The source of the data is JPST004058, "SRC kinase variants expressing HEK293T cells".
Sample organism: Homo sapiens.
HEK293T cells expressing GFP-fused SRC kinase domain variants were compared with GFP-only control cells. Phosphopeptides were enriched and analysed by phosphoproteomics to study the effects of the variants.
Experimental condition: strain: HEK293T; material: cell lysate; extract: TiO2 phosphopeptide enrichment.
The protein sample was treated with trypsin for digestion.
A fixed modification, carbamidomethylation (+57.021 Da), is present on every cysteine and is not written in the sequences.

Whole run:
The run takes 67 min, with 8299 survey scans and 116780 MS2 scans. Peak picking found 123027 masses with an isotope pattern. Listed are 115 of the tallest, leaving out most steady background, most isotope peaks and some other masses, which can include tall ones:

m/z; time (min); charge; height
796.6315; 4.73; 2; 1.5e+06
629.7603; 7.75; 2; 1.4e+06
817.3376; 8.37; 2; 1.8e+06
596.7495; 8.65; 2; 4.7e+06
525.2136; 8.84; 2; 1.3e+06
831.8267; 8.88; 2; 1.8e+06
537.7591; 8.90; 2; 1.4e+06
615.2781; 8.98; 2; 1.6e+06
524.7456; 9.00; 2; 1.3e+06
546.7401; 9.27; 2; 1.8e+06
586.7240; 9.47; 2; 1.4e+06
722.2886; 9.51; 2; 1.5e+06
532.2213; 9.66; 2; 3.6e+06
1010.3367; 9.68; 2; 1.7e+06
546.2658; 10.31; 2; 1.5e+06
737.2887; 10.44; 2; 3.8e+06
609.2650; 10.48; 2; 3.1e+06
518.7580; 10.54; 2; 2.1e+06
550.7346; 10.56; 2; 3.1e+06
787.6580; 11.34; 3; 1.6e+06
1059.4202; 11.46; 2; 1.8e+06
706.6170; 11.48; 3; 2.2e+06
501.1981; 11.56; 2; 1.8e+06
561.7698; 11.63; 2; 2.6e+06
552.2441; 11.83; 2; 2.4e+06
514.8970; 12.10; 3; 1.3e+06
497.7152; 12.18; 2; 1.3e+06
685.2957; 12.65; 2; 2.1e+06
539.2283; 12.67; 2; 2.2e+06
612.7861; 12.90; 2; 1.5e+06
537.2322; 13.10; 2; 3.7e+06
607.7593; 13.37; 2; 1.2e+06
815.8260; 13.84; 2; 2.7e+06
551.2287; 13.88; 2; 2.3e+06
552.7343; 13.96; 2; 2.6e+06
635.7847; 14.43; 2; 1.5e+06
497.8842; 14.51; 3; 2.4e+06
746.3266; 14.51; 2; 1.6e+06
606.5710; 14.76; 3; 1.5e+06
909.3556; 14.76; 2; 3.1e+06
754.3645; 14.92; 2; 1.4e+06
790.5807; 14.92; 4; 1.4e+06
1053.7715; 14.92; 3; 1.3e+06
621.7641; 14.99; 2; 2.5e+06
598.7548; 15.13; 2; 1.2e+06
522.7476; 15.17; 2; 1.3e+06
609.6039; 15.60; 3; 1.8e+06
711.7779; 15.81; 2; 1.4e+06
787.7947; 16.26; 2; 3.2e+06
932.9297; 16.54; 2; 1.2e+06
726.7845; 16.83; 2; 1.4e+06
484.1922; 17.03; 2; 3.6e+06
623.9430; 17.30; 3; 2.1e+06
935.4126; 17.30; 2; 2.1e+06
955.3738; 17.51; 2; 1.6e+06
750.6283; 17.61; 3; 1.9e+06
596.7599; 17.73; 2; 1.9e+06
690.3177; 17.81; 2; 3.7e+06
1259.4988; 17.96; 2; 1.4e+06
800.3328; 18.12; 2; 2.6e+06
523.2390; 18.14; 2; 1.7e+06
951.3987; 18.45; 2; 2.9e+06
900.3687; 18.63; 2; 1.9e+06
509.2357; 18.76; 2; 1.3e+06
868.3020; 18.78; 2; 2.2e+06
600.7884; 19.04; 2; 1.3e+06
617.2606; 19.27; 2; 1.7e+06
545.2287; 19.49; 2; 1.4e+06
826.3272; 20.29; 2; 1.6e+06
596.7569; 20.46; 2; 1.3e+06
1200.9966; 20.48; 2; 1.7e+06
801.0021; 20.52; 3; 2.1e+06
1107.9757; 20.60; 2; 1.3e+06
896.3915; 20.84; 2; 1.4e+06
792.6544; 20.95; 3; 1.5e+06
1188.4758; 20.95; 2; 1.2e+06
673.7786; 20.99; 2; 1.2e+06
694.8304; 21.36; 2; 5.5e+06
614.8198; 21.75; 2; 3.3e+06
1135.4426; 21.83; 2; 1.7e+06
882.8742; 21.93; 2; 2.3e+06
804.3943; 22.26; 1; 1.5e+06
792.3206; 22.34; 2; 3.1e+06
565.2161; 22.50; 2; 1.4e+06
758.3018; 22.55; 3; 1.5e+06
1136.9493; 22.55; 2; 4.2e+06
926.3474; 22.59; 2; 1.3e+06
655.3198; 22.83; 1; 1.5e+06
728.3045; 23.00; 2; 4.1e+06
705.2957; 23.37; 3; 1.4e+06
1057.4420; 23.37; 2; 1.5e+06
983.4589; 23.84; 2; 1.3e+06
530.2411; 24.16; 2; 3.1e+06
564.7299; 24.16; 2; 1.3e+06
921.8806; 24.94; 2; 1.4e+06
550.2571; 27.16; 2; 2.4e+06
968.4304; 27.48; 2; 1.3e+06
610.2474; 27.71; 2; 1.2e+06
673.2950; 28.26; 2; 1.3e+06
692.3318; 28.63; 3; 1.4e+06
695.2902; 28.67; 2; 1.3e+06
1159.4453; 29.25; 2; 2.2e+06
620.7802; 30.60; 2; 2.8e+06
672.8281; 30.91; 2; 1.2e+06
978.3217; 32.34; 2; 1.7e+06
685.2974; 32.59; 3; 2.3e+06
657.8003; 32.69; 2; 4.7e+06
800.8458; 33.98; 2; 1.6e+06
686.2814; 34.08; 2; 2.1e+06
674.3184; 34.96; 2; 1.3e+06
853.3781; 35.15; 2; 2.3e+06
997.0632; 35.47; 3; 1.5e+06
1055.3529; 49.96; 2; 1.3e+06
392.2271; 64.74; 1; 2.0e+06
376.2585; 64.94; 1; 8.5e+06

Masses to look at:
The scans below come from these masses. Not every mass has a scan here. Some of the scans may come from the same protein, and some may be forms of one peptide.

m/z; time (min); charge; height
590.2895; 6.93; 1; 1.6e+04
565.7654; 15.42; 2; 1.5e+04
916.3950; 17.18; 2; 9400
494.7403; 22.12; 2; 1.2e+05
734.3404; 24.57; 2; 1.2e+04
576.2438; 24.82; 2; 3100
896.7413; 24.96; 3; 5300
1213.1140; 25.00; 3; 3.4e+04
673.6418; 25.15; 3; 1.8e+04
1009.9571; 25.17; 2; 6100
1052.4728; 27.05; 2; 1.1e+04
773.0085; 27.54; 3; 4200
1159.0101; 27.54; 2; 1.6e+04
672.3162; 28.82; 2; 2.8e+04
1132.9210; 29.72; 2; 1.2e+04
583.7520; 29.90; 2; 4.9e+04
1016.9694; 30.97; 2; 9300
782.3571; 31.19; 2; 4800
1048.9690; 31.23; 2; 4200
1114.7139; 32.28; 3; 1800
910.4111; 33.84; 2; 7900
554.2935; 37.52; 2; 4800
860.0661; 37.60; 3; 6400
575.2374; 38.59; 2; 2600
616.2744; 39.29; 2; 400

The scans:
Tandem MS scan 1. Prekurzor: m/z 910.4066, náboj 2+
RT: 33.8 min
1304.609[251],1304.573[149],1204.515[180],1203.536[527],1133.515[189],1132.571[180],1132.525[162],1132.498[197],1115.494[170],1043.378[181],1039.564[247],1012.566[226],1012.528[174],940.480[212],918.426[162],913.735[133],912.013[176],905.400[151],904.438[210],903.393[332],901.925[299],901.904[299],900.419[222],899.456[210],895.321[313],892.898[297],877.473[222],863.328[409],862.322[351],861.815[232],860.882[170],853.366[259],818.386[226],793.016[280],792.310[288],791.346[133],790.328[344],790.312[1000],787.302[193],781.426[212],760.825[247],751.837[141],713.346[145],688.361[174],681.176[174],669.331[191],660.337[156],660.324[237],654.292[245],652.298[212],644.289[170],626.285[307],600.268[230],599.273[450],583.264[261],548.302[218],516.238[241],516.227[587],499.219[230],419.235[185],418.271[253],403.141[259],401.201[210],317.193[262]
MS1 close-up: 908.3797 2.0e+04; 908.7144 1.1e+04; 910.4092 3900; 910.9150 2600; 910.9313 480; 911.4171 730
Putative peptide: EGITDTAQTIY[+79.9663]ETAAR, 0.90; alternatively EGITDTAQTIYET[+79.9663]AAR, 0.05
Same sequence; the site is what is uncertain.
Fragment ions under the best match: 317.193 y3, 401.201 b4, 516.227 b5, 599.273 b6-H2O, 644.289 y11-NH3++, 760.825 y13++, 790.312 y6, 903.393 y7, 1132.498 y9, 1203.536 y10, 1304.573 y11

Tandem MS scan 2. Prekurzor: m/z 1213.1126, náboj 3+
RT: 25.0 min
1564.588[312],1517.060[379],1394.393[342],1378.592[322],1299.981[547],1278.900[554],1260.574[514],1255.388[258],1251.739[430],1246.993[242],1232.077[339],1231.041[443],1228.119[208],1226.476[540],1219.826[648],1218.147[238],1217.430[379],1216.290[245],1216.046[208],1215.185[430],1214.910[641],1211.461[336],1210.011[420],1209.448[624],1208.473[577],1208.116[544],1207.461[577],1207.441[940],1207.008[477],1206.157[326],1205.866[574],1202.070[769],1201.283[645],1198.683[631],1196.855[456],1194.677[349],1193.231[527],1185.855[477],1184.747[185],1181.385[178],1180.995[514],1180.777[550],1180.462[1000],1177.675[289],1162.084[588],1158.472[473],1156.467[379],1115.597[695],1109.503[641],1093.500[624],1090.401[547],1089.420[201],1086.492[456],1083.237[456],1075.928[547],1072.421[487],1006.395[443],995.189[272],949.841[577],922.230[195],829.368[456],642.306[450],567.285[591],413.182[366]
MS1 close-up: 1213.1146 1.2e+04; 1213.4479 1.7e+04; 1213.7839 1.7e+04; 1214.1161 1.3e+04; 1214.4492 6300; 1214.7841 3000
Putative peptide: no confident match

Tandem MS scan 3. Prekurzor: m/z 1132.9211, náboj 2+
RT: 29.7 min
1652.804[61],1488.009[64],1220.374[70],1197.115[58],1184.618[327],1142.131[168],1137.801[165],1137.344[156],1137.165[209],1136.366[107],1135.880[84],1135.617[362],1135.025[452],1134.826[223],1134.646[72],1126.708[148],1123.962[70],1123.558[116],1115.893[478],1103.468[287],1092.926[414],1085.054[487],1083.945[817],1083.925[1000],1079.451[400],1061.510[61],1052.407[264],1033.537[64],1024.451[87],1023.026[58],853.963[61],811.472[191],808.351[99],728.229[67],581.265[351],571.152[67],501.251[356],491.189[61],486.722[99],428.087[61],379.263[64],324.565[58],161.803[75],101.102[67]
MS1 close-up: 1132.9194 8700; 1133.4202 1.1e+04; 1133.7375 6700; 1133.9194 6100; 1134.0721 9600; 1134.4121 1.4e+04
Putative peptide: TNREDCFES[+79.9663]ESEDEFYK, 0.25; alternatively TNREDCFESESEDEFY[+79.9663]K, 0.20; alternatively TNREDCFESES[+79.9663]EDEFYK, 0.15
Same sequence; the site is what is uncertain.
Fragment ions under the best match: 501.251 b4, 1052.407 b8, 1083.925 p-H3PO4++

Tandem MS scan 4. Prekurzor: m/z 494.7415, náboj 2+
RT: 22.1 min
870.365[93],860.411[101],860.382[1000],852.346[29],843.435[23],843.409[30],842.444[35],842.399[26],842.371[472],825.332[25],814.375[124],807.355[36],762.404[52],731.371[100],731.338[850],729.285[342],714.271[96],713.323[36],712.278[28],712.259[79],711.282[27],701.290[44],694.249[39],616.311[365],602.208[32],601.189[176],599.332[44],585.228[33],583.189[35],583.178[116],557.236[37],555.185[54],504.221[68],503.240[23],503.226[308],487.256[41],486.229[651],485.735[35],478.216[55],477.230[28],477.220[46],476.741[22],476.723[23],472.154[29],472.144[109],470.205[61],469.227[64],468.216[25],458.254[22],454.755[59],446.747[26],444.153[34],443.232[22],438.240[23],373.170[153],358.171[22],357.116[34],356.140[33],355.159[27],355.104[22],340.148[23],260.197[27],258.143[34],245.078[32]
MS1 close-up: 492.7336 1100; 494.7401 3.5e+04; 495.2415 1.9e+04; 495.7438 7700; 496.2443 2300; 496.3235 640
Putative peptide: KEDLY[+79.9663]LK, 0.99
Fragment ions: 245.078 int. ED, 258.143 b2, 260.197 y2, 355.159 b3-H2O, 373.170 b3, 469.227 b4-NH3, 470.205 int. LY[+79.9663]L, 472.144 int. DLY[+79.9663], 485.735 p-H2O++, 486.229 p-NH3++, 503.226 y3, 585.228 int. DLY[+79.9663]L, 601.189 int. EDLY[+79.9663], 616.311 y4, 701.290 a5, 712.259 b5-NH3, 713.323 y5-H2O, 729.285 b5, 731.338 y5, 814.375 a6, 842.371 b6, 860.382 y6

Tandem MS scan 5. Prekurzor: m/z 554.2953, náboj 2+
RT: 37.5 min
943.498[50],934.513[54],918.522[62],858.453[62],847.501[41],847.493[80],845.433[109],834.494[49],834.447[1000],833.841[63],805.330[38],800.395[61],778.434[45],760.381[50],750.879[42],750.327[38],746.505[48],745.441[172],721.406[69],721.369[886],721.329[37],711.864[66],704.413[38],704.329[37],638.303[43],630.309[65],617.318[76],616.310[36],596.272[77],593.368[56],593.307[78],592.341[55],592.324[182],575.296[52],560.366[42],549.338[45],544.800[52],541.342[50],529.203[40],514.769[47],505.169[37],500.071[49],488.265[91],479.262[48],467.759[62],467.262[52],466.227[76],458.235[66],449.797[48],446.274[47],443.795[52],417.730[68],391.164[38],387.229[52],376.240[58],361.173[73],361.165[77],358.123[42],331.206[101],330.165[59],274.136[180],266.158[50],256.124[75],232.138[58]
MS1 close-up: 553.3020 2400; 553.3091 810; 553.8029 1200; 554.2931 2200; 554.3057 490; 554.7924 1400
Putative peptide: SSVLENFVGR, 0.99
Fragment ions: 232.138 y2, 256.124 b3-H2O, 274.136 b3, 331.206 y3, 387.229 b4, 391.164 int. ENF, 417.730 y7++, 467.262 y8++, 467.759 y8++ isotope, 575.296 y5-NH3, 592.324 y5, 630.309 b6, 704.329 y6-NH3, 721.369 y6, 834.447 y7

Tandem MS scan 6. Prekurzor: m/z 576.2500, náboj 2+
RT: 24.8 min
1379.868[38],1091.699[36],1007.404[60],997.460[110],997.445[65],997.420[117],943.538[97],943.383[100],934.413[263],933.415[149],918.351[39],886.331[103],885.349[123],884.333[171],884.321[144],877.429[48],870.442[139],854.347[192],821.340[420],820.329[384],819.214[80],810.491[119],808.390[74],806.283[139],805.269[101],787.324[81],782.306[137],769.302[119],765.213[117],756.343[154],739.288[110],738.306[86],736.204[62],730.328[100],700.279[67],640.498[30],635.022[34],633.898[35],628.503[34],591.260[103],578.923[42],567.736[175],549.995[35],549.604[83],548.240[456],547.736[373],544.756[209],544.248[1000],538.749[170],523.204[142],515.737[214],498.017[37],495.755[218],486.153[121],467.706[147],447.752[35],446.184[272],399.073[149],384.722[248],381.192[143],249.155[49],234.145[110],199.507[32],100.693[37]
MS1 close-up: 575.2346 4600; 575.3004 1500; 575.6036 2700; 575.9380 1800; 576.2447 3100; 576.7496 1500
Putative peptide: GPLM[+15.9949]M[+15.9949]Y[+79.9663]ISK, 0.90
Fragment ions: 234.145 y2, 515.737 y8-CH4SO++, 544.248 p-CH4SO++, 547.736 y8++, 548.240 y8++ isotope, 567.736 p-NH3++, 805.269 b6, 820.329 y6-CH4SO, 884.333 y6, 918.351 b7, 933.415 y7-CH4SO, 997.420 y7

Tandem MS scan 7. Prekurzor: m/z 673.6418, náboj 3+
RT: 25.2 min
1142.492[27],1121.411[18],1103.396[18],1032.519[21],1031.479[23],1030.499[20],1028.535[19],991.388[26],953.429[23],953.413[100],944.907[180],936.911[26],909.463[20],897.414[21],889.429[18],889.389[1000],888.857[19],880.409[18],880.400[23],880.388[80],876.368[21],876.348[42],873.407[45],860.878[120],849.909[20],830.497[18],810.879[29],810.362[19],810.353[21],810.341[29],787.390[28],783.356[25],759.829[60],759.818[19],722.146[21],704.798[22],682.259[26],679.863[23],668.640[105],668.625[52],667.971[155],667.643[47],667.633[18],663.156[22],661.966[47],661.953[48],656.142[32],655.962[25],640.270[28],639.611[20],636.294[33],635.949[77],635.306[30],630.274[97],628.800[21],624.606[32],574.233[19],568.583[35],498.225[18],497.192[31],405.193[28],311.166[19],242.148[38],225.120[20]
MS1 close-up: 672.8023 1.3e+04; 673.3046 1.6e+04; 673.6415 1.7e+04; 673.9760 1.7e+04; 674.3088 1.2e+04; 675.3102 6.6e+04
Putative peptide: LQGTTIREEDEY[+79.9663]SELR, 0.90
Fragment ions: 225.120 b2-NH3, 242.148 b2, 635.949 y15+++, 667.633 p-H2O+++, 667.971 p-NH3+++, 759.829 y11++, 810.353 y12++, 860.878 y13++, 876.348 y6, 880.388 y14-H2O++, 889.389 y14++, 944.907 y15-NH3++, 953.413 y15++, 991.388 y7, 1028.535 b9, 1103.396 y8-NH3

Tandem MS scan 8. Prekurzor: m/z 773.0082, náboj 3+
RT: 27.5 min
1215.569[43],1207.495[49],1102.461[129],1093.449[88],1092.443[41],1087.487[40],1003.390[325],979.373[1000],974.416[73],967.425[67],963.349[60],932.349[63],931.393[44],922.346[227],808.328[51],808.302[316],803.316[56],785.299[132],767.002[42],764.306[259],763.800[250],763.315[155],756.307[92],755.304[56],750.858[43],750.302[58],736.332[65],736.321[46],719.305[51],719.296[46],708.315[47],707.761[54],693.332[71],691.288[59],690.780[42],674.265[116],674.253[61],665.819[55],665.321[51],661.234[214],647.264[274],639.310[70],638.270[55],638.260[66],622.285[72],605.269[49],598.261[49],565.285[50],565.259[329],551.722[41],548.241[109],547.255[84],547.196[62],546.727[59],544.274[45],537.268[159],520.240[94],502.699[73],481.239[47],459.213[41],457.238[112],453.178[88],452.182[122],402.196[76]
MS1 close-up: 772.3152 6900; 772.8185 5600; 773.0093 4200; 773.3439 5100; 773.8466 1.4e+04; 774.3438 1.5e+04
Putative peptide: NASLASSNNDLQVAEEQY[+79.9663]QR, 0.90
Fragment ions: 457.238 b5, 544.274 b6, 551.722 y8++, 674.265 y4, 767.002 p-H2O+++, 785.299 y5-H2O, 803.316 y5, 932.349 y6, 974.416 b10, 1003.390 y7, 1087.487 b11, 1102.461 y8, 1215.569 b12

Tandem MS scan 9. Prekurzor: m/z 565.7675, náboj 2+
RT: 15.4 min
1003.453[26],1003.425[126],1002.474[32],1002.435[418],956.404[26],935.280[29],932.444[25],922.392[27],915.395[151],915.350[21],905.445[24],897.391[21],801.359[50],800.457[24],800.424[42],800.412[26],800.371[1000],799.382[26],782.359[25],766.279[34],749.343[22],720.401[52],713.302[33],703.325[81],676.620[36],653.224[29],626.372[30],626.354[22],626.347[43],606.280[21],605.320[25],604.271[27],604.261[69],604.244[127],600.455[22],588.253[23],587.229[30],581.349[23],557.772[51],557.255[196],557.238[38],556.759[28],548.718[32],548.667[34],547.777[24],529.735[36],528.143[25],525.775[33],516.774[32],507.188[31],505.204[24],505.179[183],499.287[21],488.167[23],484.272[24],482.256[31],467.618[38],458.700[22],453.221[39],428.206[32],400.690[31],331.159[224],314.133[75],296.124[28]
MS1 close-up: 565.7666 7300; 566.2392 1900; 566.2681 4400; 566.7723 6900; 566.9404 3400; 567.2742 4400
Putative peptide: KSDPVVSY[+79.9663]R, 0.99
Fragment ions: 314.133 b3-NH3, 331.159 b3, 400.690 y6++, 428.206 b4, 505.179 y3, 516.774 p-H3PO4++, 556.759 p-H2O++, 557.255 p-NH3++, 587.229 y4-NH3, 604.244 y4, 626.354 b6, 703.325 y5, 782.359 y6-H2O, 800.371 y6, 897.391 y7-H2O, 915.395 y7, 956.404 b8, 1002.435 y8

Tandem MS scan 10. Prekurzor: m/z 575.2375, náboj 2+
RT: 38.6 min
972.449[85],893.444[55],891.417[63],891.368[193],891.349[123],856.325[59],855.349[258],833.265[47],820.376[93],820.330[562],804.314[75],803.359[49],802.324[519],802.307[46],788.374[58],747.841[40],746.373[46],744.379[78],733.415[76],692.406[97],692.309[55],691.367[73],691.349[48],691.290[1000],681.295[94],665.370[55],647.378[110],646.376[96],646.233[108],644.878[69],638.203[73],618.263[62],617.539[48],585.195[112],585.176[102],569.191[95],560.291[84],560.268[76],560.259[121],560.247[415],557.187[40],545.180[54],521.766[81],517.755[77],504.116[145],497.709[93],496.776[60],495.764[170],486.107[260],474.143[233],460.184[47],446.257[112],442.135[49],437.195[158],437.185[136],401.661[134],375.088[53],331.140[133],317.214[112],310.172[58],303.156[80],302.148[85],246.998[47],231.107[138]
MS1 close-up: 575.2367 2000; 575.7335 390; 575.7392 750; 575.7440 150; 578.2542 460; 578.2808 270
Putative peptide: [-17.0265]-QFAEMY[+79.9663]VAK, 0.99
Fragment ions: 302.148 a3, 317.214 y3, 401.661 y6-H2O++, 437.185 y7-H2O++, 474.143 int. MY[+79.9663]V, 486.107 int. EMY[+79.9663]-H2O, 504.116 int. EMY[+79.9663], 545.180 int. MY[+79.9663]VA, 560.247 y4, 691.290 y5, 802.324 y6-H2O, 820.330 y6, 833.265 b6, 891.368 y7

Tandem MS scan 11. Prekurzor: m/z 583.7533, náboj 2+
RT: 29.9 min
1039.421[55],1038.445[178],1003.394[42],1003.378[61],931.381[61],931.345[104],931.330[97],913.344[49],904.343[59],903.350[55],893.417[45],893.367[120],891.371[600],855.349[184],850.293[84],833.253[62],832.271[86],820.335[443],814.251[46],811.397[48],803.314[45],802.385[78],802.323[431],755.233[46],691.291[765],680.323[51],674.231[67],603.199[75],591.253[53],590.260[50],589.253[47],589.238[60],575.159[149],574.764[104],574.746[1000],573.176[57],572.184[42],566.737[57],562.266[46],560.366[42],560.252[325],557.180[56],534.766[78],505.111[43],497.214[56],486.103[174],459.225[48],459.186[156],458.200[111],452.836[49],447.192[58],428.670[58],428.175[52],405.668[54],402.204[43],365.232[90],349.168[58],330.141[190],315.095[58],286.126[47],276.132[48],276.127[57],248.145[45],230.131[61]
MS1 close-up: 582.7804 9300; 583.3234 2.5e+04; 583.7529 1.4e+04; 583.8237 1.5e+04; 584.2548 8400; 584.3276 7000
Compared with scan 10, this peptide measures about 17.03 Da heavier. The peaks in common include scan 10's y4, y5, y6 and y7. Shifted by that mass: scan 10's b6 to 850.293.
Putative peptide: QFAEMY[+79.9663]VAK, 0.99
Fragment ions: 276.132 b2, 458.200 b4-H2O, 459.186 b4-NH3, 534.766 p-H3PO4++, 560.252 y4, 574.746 p-H2O++, 575.159 int. AEMY[+79.9663], 691.291 y5, 802.323 y6-H2O, 803.314 y6-NH3, 820.335 y6, 832.271 b6-H2O, 833.253 b6-NH3, 850.293 b6, 891.371 y7, 931.345 b7-H2O, 1003.378 b8-NH3, 1038.445 y8

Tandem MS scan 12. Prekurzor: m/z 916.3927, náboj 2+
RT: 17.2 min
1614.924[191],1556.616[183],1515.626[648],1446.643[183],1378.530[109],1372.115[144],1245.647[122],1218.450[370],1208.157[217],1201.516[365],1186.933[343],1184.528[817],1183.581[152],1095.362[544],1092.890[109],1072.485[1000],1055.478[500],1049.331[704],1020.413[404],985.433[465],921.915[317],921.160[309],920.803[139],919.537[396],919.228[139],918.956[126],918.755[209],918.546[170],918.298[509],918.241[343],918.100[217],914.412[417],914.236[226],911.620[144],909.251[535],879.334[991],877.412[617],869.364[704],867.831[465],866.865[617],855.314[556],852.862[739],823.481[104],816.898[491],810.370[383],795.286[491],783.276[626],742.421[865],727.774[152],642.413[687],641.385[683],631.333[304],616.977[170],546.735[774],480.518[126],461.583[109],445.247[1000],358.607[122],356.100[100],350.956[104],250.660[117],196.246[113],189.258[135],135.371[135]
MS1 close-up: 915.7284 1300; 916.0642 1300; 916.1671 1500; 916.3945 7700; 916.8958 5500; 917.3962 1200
Putative peptide: KEEEDESY[+79.9663]TPVQAAR, 0.75
Fragment ions: 445.247 y4, 641.385 y6, 742.421 y7, 985.433 y8, 1072.485 y9, 1201.516 y10, 1556.616 y13-H2O

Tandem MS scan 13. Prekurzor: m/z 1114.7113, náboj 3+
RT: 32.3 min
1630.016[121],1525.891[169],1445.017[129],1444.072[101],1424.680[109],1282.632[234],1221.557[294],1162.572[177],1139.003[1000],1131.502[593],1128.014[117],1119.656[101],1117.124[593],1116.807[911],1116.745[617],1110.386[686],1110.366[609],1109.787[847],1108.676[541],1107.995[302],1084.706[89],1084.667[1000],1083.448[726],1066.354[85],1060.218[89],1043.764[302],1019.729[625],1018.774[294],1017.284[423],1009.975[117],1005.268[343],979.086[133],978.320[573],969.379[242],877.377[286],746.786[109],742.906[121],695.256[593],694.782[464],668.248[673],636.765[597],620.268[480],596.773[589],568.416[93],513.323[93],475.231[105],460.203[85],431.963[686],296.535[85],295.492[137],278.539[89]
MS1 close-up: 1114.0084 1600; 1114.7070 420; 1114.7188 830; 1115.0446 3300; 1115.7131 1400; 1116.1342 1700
Putative peptide: no confident match

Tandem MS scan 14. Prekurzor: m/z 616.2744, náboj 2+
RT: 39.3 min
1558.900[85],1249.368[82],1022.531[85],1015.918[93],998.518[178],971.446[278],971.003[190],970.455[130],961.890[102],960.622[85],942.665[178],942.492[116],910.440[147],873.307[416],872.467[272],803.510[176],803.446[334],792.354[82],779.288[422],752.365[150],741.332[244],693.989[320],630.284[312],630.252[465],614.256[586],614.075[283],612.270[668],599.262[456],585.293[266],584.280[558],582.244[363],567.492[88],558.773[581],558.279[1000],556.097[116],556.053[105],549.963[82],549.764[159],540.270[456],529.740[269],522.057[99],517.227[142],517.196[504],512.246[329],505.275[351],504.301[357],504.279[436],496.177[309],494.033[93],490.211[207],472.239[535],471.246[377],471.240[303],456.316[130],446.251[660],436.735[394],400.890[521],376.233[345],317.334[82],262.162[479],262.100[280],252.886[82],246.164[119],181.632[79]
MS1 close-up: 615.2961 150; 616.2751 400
Putative peptide: SSSS[+79.9663]WIESLR, 0.90
Fragment ions: 262.100 b3, 436.735 y7-H3PO4++, 504.279 y4, 517.196 b5-H3PO4, 630.284 b6-H3PO4, 803.446 y6, 872.467 y7-H3PO4, 970.455 y7

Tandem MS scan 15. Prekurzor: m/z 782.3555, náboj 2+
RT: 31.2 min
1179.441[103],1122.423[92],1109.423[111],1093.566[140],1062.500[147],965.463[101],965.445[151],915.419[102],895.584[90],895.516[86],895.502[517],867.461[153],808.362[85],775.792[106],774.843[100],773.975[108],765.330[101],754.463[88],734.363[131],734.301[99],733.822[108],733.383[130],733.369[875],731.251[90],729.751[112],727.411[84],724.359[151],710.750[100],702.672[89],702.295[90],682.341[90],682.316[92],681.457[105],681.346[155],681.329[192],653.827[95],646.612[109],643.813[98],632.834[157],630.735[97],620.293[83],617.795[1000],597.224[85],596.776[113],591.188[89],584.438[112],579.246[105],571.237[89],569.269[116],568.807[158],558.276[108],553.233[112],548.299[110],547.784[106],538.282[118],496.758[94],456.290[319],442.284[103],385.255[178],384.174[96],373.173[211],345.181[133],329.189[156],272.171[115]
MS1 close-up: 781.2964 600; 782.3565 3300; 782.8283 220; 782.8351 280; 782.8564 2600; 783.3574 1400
Putative peptide: DSGLES[+79.9663]PAAAEAPLR, 0.99
Fragment ions: 373.173 b4, 385.255 y3, 456.290 y4, 571.237 b6-H3PO4, 643.813 y12-H2O++, 681.329 y13++, 727.411 y7, 733.369 p-H3PO4++, 895.502 y9, 1062.500 y10, 1093.566 y11-H3PO4

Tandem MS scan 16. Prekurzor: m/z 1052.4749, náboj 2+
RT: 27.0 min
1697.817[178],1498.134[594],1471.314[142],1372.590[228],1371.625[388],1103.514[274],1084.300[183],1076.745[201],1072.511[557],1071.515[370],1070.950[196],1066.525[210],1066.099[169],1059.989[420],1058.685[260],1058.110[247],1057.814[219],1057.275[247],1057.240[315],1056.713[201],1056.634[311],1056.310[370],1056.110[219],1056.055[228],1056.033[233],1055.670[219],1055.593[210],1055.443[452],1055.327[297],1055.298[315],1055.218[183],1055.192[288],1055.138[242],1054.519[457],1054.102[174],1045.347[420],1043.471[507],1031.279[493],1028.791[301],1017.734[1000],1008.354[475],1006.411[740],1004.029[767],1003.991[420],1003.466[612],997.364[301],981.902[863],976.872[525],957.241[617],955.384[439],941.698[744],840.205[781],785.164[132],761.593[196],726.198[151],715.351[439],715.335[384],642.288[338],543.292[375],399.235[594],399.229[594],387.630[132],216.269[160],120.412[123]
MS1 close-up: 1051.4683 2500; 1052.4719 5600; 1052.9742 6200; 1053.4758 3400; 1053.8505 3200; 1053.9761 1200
Putative peptide: RIEGSGDQIDTY[+79.9663]ELSGGAR, 0.55; alternatively RIEGSGDQIDT[+79.9663]YELSGGAR, 0.05
Same sequence; the site is what is uncertain.
Fragment ions under the best match: 399.235 b3, 543.292 b5, 715.335 b7, 1003.466 p-H3PO4++, 1043.471 p-H2O++, 1071.515 b10, 1372.590 y12-NH3

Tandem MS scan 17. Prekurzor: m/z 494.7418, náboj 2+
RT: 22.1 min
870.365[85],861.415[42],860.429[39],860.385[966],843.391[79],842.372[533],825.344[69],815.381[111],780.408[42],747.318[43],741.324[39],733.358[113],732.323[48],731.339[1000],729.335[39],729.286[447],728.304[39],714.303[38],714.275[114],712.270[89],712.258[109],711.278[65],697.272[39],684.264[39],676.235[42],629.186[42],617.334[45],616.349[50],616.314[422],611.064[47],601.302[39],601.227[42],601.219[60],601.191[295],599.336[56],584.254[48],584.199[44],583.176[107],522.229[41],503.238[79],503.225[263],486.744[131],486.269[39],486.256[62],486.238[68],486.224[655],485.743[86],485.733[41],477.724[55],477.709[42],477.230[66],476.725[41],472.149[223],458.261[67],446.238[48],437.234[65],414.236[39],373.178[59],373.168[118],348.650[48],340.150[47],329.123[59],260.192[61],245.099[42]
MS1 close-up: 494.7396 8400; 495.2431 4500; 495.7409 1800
Same precursor as scan 4 and at about the same time. The peaks in common include that scan's b3, b5, b6, y3, y4, y5 and y6.
Putative peptide: KEDLY[+79.9663]LK, 0.99
Fragment ions: 373.168 b3, 458.261 a4, 472.149 int. DLY[+79.9663], 485.733 p-H2O++, 486.224 p-NH3++, 486.256 b4, 503.225 y3, 601.191 int. EDLY[+79.9663], 616.314 y4, 711.278 b5-H2O, 712.258 b5-NH3, 714.303 y5-NH3, 729.286 b5, 731.339 y5, 825.344 b6-NH3, 842.372 b6, 860.385 y6

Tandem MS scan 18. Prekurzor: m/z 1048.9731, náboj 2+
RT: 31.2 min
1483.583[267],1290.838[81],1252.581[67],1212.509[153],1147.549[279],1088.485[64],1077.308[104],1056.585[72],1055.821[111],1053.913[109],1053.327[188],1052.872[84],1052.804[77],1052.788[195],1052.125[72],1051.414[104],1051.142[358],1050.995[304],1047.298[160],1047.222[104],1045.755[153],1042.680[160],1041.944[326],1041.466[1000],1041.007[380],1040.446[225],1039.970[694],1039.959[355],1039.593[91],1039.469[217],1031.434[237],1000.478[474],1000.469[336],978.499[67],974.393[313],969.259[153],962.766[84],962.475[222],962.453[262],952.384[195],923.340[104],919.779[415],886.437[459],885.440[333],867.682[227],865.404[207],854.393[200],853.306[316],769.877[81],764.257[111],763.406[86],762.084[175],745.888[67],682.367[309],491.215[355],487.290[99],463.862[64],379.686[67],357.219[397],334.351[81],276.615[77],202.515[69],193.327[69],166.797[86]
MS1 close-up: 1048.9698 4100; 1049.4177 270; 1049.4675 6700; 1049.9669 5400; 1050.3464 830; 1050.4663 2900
Putative peptide: EQSLDALQTHY[+79.9663]DELQAR, 0.60
Fragment ions: 487.290 y4, 885.440 b8, 974.393 y7, 1039.959 p-H2O++, 1040.446 p-NH3++, 1212.509 y9

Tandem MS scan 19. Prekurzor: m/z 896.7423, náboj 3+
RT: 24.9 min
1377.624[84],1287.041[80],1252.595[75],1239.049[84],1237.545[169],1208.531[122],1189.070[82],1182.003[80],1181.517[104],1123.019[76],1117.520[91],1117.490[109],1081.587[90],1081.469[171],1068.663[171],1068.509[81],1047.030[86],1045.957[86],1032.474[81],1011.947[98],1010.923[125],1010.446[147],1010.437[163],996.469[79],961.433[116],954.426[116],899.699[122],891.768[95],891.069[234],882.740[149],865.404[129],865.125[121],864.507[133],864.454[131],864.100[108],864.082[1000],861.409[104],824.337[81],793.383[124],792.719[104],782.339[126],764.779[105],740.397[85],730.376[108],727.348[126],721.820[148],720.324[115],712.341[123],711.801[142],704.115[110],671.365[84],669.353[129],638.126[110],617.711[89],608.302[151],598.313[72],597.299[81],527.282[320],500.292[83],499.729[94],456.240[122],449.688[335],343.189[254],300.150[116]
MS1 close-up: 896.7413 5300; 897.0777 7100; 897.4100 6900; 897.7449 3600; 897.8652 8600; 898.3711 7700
Putative peptide: DVLQAAAAEHQDQGQEVN[+0.9840]GEVRS[+79.9663]R, 0.75
Fragment ions: 343.189 y6-H3PO4++, 449.688 y7++, 456.240 b4, 527.282 b5, 598.313 b6, 669.353 b7, 711.801 y12-NH3++, 720.324 y12++, 740.397 b8, 861.409 y15-H3PO4++, 864.082 p-H3PO4+++, 891.069 p-NH3+++, 961.433 y17-H3PO4++, 1010.437 y17++, 1032.474 y19-H3PO4++, 1045.957 y18++, 1081.469 y19++, 1117.520 b11-NH3, 1237.545 y22++, 1377.624 b13

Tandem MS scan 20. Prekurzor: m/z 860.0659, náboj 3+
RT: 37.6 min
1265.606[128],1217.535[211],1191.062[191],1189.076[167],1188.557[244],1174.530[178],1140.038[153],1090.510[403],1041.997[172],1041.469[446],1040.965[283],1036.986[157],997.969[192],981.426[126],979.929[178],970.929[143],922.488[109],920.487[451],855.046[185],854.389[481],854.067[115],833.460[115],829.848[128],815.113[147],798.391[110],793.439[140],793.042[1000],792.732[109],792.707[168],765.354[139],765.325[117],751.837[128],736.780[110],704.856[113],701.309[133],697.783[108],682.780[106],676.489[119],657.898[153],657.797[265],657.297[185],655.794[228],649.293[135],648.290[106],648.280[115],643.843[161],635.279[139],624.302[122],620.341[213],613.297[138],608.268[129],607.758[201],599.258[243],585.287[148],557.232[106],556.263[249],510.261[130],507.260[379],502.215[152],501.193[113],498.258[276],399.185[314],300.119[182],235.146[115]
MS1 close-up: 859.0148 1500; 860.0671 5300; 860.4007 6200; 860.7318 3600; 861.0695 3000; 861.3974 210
Putative peptide: SDPVVSY[+79.9663]RETVSEESNVLCLSK, 0.98
Fragment ions: 300.119 b3, 399.185 b4, 498.258 b5, 507.260 y4, 557.232 b9++, 585.287 b6, 607.758 b10++, 620.341 y5, 624.302 y11-H2O++, 648.290 b11-H2O++, 657.297 b11++, 657.797 b11++ isotope, 765.325 b13++, 792.707 y20+++, 829.848 b14++, 833.460 y7, 854.067 p-H2O+++, 854.389 p-NH3+++, 920.487 y8, 970.929 b17-H2O++, 979.929 b17++, 1040.965 y17++, 1041.469 y17++ isotope, 1090.510 y18++, 1140.038 y19++, 1188.557 y20++, 1265.606 y11

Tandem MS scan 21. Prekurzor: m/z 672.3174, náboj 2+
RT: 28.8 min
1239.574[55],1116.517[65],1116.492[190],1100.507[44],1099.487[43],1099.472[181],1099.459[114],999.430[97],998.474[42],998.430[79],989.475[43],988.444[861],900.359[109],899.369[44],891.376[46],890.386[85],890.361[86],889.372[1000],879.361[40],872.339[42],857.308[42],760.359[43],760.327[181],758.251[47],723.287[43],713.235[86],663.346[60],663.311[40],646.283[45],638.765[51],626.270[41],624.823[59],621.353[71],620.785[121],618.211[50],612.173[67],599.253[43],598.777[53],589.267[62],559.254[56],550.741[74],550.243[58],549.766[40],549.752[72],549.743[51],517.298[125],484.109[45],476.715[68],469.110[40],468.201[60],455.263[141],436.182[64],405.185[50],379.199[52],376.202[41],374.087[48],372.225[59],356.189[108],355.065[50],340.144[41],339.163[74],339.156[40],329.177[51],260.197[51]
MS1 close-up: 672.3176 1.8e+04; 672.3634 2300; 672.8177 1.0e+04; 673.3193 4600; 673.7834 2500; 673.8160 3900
Putative peptide: NLQVEY[+79.9663]EQLK, 0.99
Fragment ions: 260.197 y2, 339.163 b3-NH3, 356.189 b3, 436.182 y6-H2O++, 455.263 b4, 517.298 y4, 549.743 y8-H2O++, 550.243 y8-NH3++, 550.741 y8-NH3++ isotope, 663.311 p-H2O++, 760.327 y5, 872.339 y6-NH3, 889.372 y6, 988.444 y7, 1099.472 y8-NH3, 1116.492 y8

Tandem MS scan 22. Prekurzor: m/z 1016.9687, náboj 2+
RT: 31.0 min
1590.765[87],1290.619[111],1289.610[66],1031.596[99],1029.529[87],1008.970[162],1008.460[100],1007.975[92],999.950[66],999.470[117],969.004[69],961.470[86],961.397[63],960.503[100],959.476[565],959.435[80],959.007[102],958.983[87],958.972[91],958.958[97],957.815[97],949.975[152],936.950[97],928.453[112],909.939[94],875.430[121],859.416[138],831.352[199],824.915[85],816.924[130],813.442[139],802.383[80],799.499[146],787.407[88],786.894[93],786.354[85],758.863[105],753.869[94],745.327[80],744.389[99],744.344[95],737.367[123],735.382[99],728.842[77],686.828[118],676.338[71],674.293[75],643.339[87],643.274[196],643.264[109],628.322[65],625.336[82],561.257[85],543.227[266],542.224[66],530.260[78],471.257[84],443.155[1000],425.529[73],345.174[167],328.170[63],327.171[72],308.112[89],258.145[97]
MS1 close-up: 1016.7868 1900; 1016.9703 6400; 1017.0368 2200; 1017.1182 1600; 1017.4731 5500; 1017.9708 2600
Putative peptide: KENVATTDTLESTTVGT[+79.9663]SV, 0.35; alternatively KENVATTDTLESTTVGTS[+79.9663]V, 0.25; alternatively KENVATTDTLEST[+79.9663]TVGTSV, 0.15; alternatively KENVATTDTLES[+79.9663]TTVGTSV, 0.10
Same sequence; the site is what is uncertain.
Fragment ions under the best match: 258.145 b2, 345.174 y4-H3PO4, 443.155 y4, 471.257 b4, 542.224 y5, 625.336 b6-H2O, 643.274 y6, 643.339 b6, 686.828 b13-H2O++, 737.367 b14-H2O++, 744.389 b7, 786.894 b15-H2O++, 831.352 y8, 859.416 b8, 1007.975 p-H2O++, 1008.460 p-NH3++, 1008.970 p-NH3++ isotope, 1289.610 b12

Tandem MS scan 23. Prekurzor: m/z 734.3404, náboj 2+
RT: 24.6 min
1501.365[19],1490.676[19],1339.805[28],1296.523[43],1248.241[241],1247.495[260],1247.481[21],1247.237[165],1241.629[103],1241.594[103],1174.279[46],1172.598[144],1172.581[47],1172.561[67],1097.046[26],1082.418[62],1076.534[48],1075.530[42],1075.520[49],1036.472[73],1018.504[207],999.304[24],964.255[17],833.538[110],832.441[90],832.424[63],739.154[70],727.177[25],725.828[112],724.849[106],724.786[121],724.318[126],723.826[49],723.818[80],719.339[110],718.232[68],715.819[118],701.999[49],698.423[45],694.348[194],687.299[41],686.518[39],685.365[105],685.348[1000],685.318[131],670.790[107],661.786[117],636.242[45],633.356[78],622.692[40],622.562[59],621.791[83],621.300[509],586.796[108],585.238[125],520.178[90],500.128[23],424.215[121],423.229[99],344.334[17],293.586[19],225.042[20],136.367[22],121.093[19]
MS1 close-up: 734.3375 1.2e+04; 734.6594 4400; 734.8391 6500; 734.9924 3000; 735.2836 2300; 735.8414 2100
Putative peptide: KS[+79.9663]PGADVTCSLPR, 0.99
Fragment ions: 586.796 y11++, 621.300 y12-H3PO4++, 636.242 b6, 661.786 y12-NH3++, 685.348 p-H3PO4++, 725.828 p-NH3++, 832.441 y7, 1018.504 y9, 1075.520 y10, 1172.581 y11, 1241.594 y12-H3PO4

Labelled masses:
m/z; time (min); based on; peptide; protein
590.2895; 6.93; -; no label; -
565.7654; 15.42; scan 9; KSDPVVSY[+79.9663]R; EEF2
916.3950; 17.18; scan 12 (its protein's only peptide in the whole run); KEEEDESY[+79.9663]TPVQAAR (uncertain); ZNF445, if the peptide is right (rests on one peptide)
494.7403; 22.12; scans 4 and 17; KEDLY[+79.9663]LK; EEF2
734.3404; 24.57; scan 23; KS[+79.9663]PGADVTCSLPR; ATG2B
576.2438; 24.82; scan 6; GPLM[+15.9949]M[+15.9949]Y[+79.9663]ISK; EEF2
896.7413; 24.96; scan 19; DVLQAAAAEHQDQGQEVN[+0.9840]GEVRS[+79.9663]R (uncertain); GOLGA3, if the peptide is right
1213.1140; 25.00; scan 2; no label; -
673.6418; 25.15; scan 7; LQGTTIREEDEY[+79.9663]SELR; MCC
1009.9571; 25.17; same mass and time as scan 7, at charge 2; LQGTTIREEDEY[+79.9663]SELR; MCC
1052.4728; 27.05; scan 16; RIEGSGDQIDTY[+79.9663]ELSGGAR (uncertain); DNM1, if the peptide is right
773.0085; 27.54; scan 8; NASLASSNNDLQVAEEQY[+79.9663]QR; GOLGA3
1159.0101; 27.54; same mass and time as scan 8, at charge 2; NASLASSNNDLQVAEEQY[+79.9663]QR; GOLGA3
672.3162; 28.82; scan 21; NLQVEY[+79.9663]EQLK; UTRN
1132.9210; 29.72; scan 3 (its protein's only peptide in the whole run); TNREDCFES[+79.9663]ESEDEFYK (only a guess); GPRASP2, if the peptide is right (rests on one peptide)
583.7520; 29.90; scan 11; QFAEMY[+79.9663]VAK; EEF2
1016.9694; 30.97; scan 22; KENVATTDTLESTTVGT[+79.9663]SV (site uncertain); KARS1
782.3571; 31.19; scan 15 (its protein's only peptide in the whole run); DSGLES[+79.9663]PAAAEAPLR; MINDY2 (rests on one peptide)
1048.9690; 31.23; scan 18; EQSLDALQTHY[+79.9663]DELQAR (uncertain); GOLGA3, if the peptide is right
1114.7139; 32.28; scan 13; no label; -
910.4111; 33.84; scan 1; EGITDTAQTIY[+79.9663]ETAAR (site uncertain); ATG2B
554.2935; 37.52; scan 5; SSVLENFVGR; DNM1 (or a close relative)
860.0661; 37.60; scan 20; SDPVVSY[+79.9663]RETVSEESNVLCLSK; EEF2
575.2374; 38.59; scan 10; [-17.0265]-QFAEMY[+79.9663]VAK; EEF2
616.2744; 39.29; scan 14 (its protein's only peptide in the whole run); SSSS[+79.9663]WIESLR; ATP8B2 (rests on one peptide)

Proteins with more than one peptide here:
- Scans 1 and 23: 2 peptides of Autophagy-related protein 2 homolog B (ATG2B, Q96BY7). These scans cover residues 1742-1754 and 2002-2017 of its 2078 residues.
- Scans 4, 6, 9, 10, 11, 17 and 20: 5 peptides of Elongation factor 2 (EEF2, P13639). These scans cover residues 227-235, 392-400, 439-445 and 572-594 of its 858 residues.